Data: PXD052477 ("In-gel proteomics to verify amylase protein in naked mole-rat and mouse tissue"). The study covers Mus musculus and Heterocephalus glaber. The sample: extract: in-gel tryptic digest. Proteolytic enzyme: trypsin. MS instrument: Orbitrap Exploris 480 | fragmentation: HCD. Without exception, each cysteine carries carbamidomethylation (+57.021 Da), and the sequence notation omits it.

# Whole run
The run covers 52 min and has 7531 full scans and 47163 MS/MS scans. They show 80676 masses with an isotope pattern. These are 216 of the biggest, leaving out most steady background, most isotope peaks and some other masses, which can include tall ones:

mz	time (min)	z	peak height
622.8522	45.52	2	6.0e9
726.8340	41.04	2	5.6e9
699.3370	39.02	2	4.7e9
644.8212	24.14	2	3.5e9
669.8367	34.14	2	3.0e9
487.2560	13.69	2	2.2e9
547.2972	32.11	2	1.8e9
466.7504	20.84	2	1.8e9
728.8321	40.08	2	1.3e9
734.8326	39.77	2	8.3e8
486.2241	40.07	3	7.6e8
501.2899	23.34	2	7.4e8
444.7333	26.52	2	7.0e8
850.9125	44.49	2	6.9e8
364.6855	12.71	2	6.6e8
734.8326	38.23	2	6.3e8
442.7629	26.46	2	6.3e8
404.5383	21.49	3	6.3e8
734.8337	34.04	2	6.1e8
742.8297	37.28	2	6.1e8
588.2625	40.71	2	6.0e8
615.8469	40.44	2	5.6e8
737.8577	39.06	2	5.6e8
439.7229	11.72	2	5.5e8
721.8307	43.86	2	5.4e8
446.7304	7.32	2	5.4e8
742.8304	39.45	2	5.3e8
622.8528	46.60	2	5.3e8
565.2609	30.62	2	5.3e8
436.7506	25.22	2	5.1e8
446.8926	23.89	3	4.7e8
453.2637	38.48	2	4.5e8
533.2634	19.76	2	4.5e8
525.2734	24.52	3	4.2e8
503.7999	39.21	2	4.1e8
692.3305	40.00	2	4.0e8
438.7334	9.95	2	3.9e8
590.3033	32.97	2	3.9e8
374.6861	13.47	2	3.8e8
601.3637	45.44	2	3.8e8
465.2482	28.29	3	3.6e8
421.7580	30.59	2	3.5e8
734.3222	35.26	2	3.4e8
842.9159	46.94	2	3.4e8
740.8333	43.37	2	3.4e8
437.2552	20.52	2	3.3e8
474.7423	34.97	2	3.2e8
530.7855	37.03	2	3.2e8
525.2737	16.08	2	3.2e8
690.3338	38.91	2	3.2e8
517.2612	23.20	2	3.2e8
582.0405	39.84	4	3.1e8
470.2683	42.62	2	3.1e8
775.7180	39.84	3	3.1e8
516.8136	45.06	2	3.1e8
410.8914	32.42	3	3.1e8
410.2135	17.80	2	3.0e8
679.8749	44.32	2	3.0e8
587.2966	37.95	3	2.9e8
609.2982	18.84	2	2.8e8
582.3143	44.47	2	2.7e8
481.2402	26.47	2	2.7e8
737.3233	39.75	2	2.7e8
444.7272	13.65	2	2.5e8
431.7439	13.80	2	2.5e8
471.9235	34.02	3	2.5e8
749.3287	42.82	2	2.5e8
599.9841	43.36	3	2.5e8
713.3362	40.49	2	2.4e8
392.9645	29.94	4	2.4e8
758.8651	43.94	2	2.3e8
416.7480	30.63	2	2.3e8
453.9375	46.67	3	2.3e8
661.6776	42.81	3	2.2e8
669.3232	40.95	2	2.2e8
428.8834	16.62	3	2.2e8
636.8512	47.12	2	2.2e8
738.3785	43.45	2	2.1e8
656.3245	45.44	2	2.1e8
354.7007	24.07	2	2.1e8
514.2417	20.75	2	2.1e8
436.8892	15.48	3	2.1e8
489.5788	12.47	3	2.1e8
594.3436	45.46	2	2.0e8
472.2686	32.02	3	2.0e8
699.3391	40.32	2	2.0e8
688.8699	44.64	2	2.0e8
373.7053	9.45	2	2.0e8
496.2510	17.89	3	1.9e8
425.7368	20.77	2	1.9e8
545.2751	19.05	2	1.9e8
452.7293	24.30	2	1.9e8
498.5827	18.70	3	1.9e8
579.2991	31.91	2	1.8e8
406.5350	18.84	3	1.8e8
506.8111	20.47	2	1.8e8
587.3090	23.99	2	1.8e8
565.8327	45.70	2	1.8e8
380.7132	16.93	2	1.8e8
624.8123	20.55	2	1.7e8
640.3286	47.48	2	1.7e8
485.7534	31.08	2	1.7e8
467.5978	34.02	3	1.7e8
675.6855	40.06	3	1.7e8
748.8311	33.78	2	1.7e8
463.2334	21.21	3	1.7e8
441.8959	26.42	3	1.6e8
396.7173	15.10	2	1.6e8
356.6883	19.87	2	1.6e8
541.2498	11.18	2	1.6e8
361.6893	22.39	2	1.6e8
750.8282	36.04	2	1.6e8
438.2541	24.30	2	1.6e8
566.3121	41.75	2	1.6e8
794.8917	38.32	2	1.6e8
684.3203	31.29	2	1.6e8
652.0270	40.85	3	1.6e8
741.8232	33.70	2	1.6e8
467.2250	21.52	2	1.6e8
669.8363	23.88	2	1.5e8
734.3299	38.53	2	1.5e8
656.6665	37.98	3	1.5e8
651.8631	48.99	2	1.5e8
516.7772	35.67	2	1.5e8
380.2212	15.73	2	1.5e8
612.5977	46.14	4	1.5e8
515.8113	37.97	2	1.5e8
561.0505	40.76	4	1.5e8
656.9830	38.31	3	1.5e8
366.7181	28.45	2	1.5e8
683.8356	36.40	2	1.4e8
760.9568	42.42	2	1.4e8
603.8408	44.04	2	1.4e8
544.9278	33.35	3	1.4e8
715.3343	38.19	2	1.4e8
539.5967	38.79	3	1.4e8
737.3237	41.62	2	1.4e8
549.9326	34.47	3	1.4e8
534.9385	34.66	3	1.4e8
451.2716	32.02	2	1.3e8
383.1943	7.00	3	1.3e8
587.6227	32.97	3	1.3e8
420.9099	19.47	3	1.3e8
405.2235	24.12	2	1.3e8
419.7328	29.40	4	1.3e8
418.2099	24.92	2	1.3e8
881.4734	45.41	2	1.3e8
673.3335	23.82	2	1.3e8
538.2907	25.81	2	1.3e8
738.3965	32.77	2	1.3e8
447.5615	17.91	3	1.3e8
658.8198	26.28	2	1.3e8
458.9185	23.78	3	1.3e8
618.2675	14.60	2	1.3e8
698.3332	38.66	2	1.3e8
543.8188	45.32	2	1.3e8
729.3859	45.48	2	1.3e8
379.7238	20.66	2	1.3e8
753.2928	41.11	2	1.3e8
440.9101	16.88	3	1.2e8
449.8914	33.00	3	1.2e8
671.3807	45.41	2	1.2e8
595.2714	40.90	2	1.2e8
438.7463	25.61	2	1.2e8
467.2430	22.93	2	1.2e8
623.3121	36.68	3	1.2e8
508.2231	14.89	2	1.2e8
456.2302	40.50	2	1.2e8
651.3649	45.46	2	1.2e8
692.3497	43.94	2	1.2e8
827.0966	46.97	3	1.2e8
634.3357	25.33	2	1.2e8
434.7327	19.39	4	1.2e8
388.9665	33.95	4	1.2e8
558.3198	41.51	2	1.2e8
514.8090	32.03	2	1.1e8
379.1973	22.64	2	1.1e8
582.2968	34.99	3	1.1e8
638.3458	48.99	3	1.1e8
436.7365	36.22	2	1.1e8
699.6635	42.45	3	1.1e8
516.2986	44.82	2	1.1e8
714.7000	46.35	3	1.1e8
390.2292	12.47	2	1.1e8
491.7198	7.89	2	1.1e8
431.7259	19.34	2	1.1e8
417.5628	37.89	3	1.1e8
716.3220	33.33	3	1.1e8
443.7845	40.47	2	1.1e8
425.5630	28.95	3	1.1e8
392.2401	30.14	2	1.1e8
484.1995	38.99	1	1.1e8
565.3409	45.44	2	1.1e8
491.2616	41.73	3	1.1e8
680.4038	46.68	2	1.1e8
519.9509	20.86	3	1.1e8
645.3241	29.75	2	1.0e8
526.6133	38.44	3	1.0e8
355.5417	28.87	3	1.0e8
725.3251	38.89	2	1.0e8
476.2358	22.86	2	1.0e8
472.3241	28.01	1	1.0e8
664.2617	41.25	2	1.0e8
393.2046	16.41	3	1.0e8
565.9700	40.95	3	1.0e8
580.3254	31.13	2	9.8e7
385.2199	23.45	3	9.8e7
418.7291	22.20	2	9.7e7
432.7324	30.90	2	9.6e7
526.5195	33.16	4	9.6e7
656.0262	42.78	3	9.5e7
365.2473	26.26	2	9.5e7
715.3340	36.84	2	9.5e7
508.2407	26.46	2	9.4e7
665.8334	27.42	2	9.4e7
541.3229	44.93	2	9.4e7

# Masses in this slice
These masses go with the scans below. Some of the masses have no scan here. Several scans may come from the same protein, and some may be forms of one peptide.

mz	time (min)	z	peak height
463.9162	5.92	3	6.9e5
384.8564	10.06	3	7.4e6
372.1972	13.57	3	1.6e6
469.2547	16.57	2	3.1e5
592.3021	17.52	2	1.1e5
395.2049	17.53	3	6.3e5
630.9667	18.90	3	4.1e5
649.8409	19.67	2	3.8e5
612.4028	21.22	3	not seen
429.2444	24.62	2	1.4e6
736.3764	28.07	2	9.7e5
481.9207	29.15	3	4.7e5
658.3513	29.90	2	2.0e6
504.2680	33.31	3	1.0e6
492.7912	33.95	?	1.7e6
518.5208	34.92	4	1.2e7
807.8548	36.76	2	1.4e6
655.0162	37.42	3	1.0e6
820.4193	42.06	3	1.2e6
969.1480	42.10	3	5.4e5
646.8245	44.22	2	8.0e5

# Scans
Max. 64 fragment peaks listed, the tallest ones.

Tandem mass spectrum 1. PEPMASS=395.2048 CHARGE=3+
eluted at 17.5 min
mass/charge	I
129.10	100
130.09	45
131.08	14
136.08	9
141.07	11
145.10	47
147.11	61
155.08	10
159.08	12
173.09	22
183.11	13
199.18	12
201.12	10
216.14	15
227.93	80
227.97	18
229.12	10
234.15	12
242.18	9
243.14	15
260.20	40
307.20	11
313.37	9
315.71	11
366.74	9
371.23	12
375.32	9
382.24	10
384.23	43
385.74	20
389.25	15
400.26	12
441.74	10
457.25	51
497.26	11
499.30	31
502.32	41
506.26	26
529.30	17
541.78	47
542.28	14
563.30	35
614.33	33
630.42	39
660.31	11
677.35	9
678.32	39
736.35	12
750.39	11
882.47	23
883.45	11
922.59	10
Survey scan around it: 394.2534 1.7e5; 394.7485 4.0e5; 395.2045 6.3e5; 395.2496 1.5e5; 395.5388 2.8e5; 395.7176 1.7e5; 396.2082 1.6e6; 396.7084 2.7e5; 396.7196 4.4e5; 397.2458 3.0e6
Plausible peptides: {"TAEDYRTLSK": "99%"}
Source protein: GDH/6PGL endoplasmic bifunctional protein (GW7_09132, G5C542, Heterocephalus glaber)
Fragment annotation:
147.11	y1
234.15	y2
384.23	y6²⁺
882.47	y7
441.74	y7²⁺
506.26	y8²⁺
541.78	y9²⁺
173.09	b2
129.10	y1-H2O
130.09	y1-NH3
216.14	y2-H2O
155.08	b2-H2O
145.10	a2
136.08	Imm-Y

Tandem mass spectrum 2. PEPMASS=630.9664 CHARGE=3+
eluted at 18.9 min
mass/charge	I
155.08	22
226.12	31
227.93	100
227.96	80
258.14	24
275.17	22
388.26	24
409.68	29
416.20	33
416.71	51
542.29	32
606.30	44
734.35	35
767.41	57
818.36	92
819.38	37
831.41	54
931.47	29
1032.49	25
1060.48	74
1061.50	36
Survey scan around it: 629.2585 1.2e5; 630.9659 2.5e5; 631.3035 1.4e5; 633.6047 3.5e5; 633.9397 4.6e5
Plausible peptides: {"TTTRDQDLEPGAPSM[Oxidation]GAK": "90%"}
Source protein: Bifunctional glutamate/proline--tRNA ligase (Eprs, A0AAX6QLG6, Heterocephalus glaber)
Fragment annotation:
275.17	y3
606.30	y6
734.35	y8
831.41	y9
416.20	y9²⁺
818.36	b7
409.68	b7²⁺
1060.48	b9
258.14	y3-NH3
542.29	y6-CH4SO
767.41	y9-CH4SO
1032.49	a9
155.08	internal PG
226.12	internal PGA

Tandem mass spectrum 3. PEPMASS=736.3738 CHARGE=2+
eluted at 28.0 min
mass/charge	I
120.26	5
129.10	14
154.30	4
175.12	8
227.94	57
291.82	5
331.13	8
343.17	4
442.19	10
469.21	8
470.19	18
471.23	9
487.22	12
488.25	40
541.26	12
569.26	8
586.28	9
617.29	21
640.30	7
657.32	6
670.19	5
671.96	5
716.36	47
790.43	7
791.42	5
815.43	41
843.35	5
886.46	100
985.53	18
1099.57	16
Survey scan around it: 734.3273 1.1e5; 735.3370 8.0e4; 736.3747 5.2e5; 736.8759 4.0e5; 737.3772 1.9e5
Plausible peptides: {"VGSENVAVVEPSER": "99%"}
Source protein: Sulfide:quinone oxidoreductase, mitochondrial (SQRDL, A0A0P6JXW3, Heterocephalus glaber)
Fragment annotation:
175.12	y1
488.25	y4
617.29	y5
716.36	y6
815.43	y7
886.46	y8
985.53	y9
1099.57	y10
487.22	b5
586.28	b6
657.32	b7
471.23	y4-NH3
469.21	b5-H2O
470.19	b5-NH3
569.26	b6-NH3
640.30	b7-NH3
129.10	a2
331.13	internal SEN

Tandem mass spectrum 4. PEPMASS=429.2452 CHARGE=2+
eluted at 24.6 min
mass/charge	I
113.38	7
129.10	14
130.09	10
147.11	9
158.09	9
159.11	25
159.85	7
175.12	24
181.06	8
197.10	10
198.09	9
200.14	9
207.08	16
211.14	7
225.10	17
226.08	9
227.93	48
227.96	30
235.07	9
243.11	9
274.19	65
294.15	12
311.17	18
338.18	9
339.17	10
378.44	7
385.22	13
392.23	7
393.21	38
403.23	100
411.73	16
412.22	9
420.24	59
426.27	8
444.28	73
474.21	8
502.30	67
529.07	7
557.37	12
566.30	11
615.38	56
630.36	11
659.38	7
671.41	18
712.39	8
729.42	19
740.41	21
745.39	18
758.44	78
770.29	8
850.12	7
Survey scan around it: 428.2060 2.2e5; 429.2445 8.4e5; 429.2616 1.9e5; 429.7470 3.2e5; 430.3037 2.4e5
Plausible peptides: {"QNLVEVR": "99%"}
Source protein: Sulfide:quinone oxidoreductase, mitochondrial (SQRDL, A0A0P6JXW3, Heterocephalus glaber)
Fragment annotation:
175.12	y1
274.19	y2
403.23	y3
502.30	y4
615.38	y5
729.42	y6
243.11	b2
158.09	y1-NH3
385.22	y3-H2O
225.10	b2-H2O
226.08	b2-NH3
338.18	b3-H2O
339.17	b3-NH3
566.30	b5-H2O
420.24	parent-H2O²⁺

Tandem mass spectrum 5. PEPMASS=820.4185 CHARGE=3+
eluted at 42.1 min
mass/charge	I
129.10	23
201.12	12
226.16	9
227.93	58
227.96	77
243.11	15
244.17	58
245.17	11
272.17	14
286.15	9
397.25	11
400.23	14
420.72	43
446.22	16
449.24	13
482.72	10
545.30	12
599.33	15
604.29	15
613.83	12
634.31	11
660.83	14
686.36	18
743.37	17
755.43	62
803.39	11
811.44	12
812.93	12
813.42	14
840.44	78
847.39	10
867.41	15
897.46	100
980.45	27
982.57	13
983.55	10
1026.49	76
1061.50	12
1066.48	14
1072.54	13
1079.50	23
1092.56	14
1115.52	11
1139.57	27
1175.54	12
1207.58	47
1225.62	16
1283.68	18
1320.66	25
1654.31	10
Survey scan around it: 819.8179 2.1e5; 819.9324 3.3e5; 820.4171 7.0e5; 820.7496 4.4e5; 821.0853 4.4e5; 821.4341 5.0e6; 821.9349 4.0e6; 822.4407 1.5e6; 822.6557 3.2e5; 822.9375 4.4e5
Plausible peptides: not identified

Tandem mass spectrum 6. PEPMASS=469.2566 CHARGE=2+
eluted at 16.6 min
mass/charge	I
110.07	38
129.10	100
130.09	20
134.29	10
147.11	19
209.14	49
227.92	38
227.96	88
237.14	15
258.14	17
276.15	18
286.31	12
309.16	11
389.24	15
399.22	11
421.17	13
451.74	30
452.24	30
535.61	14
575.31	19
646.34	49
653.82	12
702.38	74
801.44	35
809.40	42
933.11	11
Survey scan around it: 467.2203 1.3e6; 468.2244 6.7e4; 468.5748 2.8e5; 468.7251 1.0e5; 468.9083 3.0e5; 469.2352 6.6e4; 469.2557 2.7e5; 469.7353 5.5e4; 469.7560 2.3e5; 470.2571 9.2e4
Plausible peptides: {"KYADALEK": "90%"}
Source protein: Sulfide:quinone oxidoreductase, mitochondrial (SQRDL, A0A0P6JXW3, Heterocephalus glaber)
Fragment annotation:
147.11	y1
276.15	y2
389.24	y3
575.31	y5
646.34	y6
809.40	y7
129.10	y1-H2O
130.09	y1-NH3
258.14	y2-H2O
421.17	internal YADA

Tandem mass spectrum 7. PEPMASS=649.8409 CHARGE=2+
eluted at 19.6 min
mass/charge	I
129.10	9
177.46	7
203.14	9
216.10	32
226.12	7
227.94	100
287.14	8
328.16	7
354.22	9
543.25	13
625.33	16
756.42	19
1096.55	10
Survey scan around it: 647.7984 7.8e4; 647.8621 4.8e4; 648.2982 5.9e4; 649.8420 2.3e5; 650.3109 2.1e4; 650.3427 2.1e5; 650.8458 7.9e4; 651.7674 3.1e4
Plausible peptides: {"SQAQQPQKEAAL": "85%"}
Source protein: Protein LSM12 (Lsm12, Q9D0R8, Mus musculus)
Fragment annotation:
203.14	y2
756.42	y7
216.10	b2
287.14	b3
543.25	b5
1096.55	b10
328.16	internal QAQ
354.22	internal PQK
625.33	internal PQKEAA

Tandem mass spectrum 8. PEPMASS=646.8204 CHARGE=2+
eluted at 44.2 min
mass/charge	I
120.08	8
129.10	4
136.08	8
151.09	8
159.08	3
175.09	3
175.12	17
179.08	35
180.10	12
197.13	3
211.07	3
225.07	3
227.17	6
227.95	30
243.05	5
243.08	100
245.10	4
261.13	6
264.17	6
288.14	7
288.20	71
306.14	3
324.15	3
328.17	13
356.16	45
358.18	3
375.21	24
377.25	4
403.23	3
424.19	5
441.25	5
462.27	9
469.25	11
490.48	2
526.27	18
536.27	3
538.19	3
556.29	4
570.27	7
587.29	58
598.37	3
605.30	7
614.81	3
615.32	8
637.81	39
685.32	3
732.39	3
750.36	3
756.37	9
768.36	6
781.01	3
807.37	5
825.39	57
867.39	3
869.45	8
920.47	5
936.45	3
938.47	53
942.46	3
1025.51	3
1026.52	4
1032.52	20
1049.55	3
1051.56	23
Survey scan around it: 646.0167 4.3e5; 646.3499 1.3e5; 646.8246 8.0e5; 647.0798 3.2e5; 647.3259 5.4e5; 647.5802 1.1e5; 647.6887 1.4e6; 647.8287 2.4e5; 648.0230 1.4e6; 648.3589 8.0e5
Plausible peptides: {"IM[Oxidation]YLAEAYFR": "99%"}
Source protein: Sulfide:quinone oxidoreductase, mitochondrial (SQRDL, A0A0P6JXW3, Heterocephalus glaber)
Fragment annotation:
175.12	y1
556.29	y4
756.37	y6
869.45	y7
1032.52	y8
261.13	b2
424.19	b3
197.13	b2-CH4SO
120.08	Imm-F
136.08	Imm-Y

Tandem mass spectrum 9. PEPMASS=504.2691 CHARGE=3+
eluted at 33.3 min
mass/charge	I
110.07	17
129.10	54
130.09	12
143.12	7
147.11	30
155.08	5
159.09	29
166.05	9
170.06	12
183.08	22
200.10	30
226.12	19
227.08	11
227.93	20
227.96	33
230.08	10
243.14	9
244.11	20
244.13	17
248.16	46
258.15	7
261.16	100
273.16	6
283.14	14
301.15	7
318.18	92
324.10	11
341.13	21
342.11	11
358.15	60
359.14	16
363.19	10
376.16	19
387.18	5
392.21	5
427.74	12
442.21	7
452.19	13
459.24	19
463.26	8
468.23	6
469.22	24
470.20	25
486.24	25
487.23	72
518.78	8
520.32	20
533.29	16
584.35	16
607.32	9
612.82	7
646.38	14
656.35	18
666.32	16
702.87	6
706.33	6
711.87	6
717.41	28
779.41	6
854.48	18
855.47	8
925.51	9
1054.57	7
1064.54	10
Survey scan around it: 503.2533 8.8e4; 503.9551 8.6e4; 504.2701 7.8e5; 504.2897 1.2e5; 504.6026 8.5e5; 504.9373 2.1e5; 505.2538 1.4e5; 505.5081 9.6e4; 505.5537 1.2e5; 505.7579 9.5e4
Plausible peptides: {"AQSGLEAHALGLDTK": "99%"}
Source protein: Terpene cyclase/mutase family member (Lss, A0AAX6SRQ3, Heterocephalus glaber)
Fragment annotation:
147.11	y1
248.16	y2
363.19	y3
533.29	y5
646.38	y6
717.41	y7
854.48	y8
427.74	y8²⁺
925.51	y9
463.26	y9²⁺
656.35	y13²⁺
200.10	b2
129.10	y1-H2O
130.09	y1-NH3
258.15	y5-H2O²⁺
518.78	y10-H2O²⁺
711.87	y14-NH3²⁺
183.08	b2-NH3
110.07	Imm-H

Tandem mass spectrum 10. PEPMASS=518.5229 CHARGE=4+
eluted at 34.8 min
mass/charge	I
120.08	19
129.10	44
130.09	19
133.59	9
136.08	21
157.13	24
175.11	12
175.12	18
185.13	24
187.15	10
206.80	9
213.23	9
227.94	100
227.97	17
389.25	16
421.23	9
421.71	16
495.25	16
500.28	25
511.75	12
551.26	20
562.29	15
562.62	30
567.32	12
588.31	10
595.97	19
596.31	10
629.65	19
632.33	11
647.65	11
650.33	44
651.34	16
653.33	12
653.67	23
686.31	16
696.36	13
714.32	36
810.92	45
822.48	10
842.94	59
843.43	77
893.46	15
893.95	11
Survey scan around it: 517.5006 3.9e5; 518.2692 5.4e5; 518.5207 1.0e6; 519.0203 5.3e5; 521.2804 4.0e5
Plausible peptides: {"LATTPVRVDEFKYQM[Oxidation]TR": "50%", "IATTPVRVDEFKYQM[Oxidation]TR": "50%"}
Source protein: Dimethylglycine dehydrogenase, mitochondrial (Dmgdh, Q9DBT9, Mus musculus)
Fragment annotation (first sequence):
175.12	y1
551.26	y4
714.32	y5
421.71	y6²⁺
495.25	y7²⁺
842.94	y13²⁺
562.29	y13³⁺
893.46	y14²⁺
595.97	y14³⁺
629.65	y15³⁺
653.33	y16³⁺
185.13	b2
650.33	y5-CH4SO
157.13	a2
567.32	internal PVRVD
696.36	internal PVRVDE
120.08	Imm-F
136.08	Imm-Y
562.62	y13³⁺ M+1
653.67	y16³⁺ M+1

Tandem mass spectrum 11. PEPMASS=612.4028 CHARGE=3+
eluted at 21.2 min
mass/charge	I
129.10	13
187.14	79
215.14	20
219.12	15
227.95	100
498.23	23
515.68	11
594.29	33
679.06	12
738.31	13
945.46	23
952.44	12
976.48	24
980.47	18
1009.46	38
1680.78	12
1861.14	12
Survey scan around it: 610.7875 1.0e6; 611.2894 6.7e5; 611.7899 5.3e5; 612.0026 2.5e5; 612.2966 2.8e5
Plausible peptides: no confident match

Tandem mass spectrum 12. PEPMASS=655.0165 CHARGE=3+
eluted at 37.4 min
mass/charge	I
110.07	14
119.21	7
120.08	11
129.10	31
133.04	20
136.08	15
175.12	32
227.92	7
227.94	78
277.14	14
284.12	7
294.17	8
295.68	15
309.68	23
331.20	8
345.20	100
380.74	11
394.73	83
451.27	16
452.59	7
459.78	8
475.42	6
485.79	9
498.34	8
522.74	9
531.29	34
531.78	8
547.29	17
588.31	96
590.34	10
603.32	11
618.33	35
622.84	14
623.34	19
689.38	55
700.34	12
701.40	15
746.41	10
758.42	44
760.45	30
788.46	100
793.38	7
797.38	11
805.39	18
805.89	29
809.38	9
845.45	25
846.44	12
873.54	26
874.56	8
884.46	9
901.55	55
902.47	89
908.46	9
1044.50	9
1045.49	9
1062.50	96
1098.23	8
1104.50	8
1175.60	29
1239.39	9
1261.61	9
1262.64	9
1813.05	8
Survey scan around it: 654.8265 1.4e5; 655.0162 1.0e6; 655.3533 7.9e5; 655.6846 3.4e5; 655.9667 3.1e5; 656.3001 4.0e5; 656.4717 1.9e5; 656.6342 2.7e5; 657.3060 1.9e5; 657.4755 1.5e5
Plausible peptides: {"HRPQVAVICGSGLGGLADR": "99%"}
Source protein: Purine nucleoside phosphorylase (PNP, A0A0P6JF06, Heterocephalus glaber)
Fragment annotation:
175.12	y1
531.29	y5
588.31	y6
701.40	y7
758.42	y8
845.45	y9
902.47	y10
1062.50	y11
1175.60	y12
294.17	b2
309.68	b5²⁺
689.38	b6
345.20	b6²⁺
788.46	b7
394.73	b7²⁺
901.55	b8
451.27	b8²⁺
603.32	b11²⁺
1262.64	b12
884.46	y10-H2O
1044.50	y11-H2O
522.74	y11-H2O²⁺
277.14	b2-NH3
760.45	a7
873.54	a8
110.07	Imm-H
133.04	Imm-C(cam)

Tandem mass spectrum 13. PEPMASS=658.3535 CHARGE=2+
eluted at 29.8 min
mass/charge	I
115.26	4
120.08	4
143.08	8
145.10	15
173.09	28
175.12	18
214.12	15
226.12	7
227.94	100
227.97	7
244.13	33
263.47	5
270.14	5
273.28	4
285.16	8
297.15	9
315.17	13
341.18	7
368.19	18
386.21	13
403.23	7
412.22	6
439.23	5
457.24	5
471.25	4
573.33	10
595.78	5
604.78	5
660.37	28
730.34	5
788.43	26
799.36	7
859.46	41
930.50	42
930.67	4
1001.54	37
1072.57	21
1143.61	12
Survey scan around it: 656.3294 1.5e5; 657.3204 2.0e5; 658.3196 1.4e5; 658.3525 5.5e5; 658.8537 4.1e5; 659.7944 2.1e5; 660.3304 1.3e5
Plausible peptides: {"TAAAAAAQSGILDR": "99%"}
Source protein: Sulfide:quinone oxidoreductase, mitochondrial (SQRDL, A0A0P6JXW3, Heterocephalus glaber)
Fragment annotation:
175.12	y1
403.23	y3
573.33	y5
660.37	y6
788.43	y7
859.46	y8
930.50	y9
1001.54	y10
1072.57	y11
1143.61	y12
173.09	b2
244.13	b3
315.17	b4
386.21	b5
457.24	b6
226.12	b3-H2O
297.15	b4-H2O
368.19	b5-H2O
439.23	b6-H2O
145.10	a2
143.08	internal AA
214.12	internal AAA
285.16	internal AAAA

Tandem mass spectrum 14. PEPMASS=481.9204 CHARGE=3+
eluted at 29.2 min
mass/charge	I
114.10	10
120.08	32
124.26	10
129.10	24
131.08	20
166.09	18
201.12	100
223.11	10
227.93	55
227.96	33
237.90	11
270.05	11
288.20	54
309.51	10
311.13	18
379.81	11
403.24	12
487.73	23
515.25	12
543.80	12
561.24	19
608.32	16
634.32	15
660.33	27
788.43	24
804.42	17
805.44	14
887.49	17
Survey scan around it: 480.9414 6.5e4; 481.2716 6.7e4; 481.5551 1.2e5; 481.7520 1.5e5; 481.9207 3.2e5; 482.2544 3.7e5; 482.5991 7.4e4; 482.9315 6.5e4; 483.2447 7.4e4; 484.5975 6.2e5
Plausible peptides: {"DIEAQVKQEDLR": "99%"}
Source protein: GDH/6PGL endoplasmic bifunctional protein (GW7_09132, G5C542, Heterocephalus glaber)
Fragment annotation:
288.20	y2
403.24	y3
660.33	y5
788.43	y6
887.49	y7
543.80	y9²⁺
608.32	y10²⁺
515.25	y4-NH3
201.12	a2

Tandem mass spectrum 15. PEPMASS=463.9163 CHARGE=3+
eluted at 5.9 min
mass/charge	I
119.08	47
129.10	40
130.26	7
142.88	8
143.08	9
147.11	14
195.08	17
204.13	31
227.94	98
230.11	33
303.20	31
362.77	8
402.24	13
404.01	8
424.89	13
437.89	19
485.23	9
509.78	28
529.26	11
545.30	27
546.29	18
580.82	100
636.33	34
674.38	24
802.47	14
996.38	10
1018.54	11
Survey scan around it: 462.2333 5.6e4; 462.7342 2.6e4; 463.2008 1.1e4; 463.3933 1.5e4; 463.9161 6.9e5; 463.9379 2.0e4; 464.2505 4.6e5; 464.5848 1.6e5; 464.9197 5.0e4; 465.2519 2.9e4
Plausible peptides: {"TQAASEKKQDVGK": "99%"}
Source protein: Bifunctional glutamate/proline--tRNA ligase (Eprs, A0AAX6QLG6, Heterocephalus glaber)
Fragment annotation:
147.11	y1
204.13	y2
303.20	y3
546.29	y5
674.38	y6
802.47	y7
1018.54	y9
509.78	y9²⁺
545.30	y10²⁺
580.82	y11²⁺
230.11	b2
129.10	y1-H2O
529.26	y5-NH3
636.33	y12-NH3²⁺
143.08	internal AA

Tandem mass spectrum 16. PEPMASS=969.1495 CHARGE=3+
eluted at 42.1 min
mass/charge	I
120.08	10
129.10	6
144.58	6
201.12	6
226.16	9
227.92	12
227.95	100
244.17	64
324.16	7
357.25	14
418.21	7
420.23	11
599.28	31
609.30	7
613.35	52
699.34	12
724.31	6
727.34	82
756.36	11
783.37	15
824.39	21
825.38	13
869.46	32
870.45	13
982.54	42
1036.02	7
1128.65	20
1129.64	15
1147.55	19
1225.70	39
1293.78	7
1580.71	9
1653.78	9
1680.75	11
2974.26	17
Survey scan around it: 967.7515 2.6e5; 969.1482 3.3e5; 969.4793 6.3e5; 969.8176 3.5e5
Plausible peptides: {"[Acetyl]-AEAERQPPPESSEETPPATQNFIIPK": "90%"}
Source protein: Serine/threonine-protein phosphatase 2A activator (PPP2R4, A0A0P6JHD5, Heterocephalus glaber)
Fragment annotation:
244.17	y2
357.25	y3
1128.65	y10
1225.70	y11
613.35	y11²⁺
599.28	b5
727.34	b6
824.39	b7
1147.55	b10
1680.75	b15
129.10	y1-H2O
226.16	y2-H2O
699.34	a6
324.16	internal PPE
420.23	internal QPPP
609.30	internal PPATQN
120.08	Imm-F

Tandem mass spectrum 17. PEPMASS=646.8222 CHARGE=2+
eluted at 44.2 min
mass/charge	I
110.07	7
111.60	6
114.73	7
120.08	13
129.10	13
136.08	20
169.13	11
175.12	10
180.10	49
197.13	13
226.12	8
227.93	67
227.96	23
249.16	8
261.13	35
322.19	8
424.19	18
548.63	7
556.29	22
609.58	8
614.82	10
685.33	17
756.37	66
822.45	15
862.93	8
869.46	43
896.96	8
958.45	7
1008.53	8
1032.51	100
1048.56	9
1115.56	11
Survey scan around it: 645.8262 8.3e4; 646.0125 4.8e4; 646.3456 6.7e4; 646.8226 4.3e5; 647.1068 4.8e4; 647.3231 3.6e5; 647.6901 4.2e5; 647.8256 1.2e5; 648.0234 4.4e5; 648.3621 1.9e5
Same precursor as scan 8 and at about the same time. The peaks in common include that scan's b2, b3, y1, y4, y6, y7 and y8.
Plausible peptides: {"IM[Oxidation]YLAEAYFR": "99%"}
Source protein: Sulfide:quinone oxidoreductase, mitochondrial (SQRDL, A0A0P6JXW3, Heterocephalus glaber)
Fragment annotation:
175.12	y1
322.19	y2
556.29	y4
685.33	y5
756.37	y6
869.46	y7
1032.51	y8
261.13	b2
424.19	b3
1115.56	y9-CH4SO
197.13	b2-CH4SO
614.82	parent-CH4SO²⁺
120.08	Imm-F
136.08	Imm-Y

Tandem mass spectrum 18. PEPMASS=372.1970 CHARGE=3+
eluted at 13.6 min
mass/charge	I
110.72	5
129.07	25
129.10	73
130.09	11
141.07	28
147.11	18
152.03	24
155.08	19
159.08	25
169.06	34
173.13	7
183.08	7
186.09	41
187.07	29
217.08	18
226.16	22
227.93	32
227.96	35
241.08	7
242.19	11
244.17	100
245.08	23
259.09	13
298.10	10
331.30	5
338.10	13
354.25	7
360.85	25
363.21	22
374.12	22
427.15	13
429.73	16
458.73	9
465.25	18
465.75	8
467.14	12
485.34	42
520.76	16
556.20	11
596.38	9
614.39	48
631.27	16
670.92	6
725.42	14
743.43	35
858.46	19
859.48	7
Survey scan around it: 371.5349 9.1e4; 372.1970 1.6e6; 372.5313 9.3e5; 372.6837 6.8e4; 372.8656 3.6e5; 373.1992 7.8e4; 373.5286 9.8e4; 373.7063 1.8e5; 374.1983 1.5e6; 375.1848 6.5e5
Plausible peptides: {"GQADEELKPK": "99%"}
Source protein: Tyrosine--tRNA ligase (Yars, A0AAX6PFA6, Heterocephalus glaber)
Fragment annotation:
147.11	y1
244.17	y2
485.34	y4
614.39	y5
743.43	y6
858.46	y7
429.73	y7²⁺
465.25	y8²⁺
186.09	b2
129.10	y1-H2O
130.09	y1-NH3
226.16	y2-H2O
354.25	y3-H2O
596.38	y5-H2O
725.42	y6-H2O
363.21	y6-H2O²⁺
520.76	y9-NH3²⁺
169.06	b2-NH3
159.08	internal AD-CO
187.07	internal AD
217.08	internal DE-CO
241.08	internal EE-H2O
242.19	internal LK
245.08	internal DE
259.09	internal EE
374.12	internal DEE

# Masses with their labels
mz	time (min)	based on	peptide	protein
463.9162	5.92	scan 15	TQAASEKKQDVGK	Eprs
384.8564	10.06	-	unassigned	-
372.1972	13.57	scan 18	GQADEELKPK	Yars
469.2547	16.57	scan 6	KYADALEK	SQRDL
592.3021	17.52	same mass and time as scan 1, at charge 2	TAEDYRTLSK	GDH/6PGL endoplasmic bifunctional protein (G5C542)
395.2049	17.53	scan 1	TAEDYRTLSK	GDH/6PGL endoplasmic bifunctional protein (G5C542)
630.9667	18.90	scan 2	TTTRDQDLEPGAPSM[Oxidation]GAK	Eprs
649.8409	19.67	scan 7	SQAQQPQKEAAL	Lsm12
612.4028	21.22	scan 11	unassigned	-
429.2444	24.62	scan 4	QNLVEVR	SQRDL
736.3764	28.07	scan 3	VGSENVAVVEPSER	SQRDL
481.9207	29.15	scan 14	DIEAQVKQEDLR	GDH/6PGL endoplasmic bifunctional protein (G5C542)
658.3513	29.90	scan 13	TAAAAAAQSGILDR	SQRDL
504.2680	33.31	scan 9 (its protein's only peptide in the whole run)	AQSGLEAHALGLDTK	Lss (rests on one peptide)
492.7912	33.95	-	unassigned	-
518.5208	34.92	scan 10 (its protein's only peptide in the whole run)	LATTPVRVDEFKYQM[Oxidation]TR (I or L uncertain)	Dmgdh (rests on one peptide)
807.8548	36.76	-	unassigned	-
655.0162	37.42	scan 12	HRPQVAVICGSGLGGLADR	PNP
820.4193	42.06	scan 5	unassigned	-
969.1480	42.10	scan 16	[Acetyl]-AEAERQPPPESSEETPPATQNFIIPK	PPP2R4
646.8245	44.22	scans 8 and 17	IM[Oxidation]YLAEAYFR	SQRDL

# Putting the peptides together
- Scans 1 and 14: 2 peptides of GDH/6PGL endoplasmic bifunctional protein (GW7_09132, G5C542, Heterocephalus glaber). These scans cover residues 287-308 of its 1017 residues.
- Scans 2 and 15: 2 peptides of Bifunctional glutamate/proline--tRNA ligase (Eprs, A0AAX6QLG6, Heterocephalus glaber). These scans cover residues 174-186 and 1466-1483 of its 1518 residues.
- Scans 3, 4, 6, 8, 13 and 17: 5 peptides of Sulfide:quinone oxidoreductase, mitochondrial (SQRDL, A0A0P6JXW3, Heterocephalus glaber). These scans cover residues 66-79, 208-217, 241-248, 261-267 and 345-358 of its 450 residues.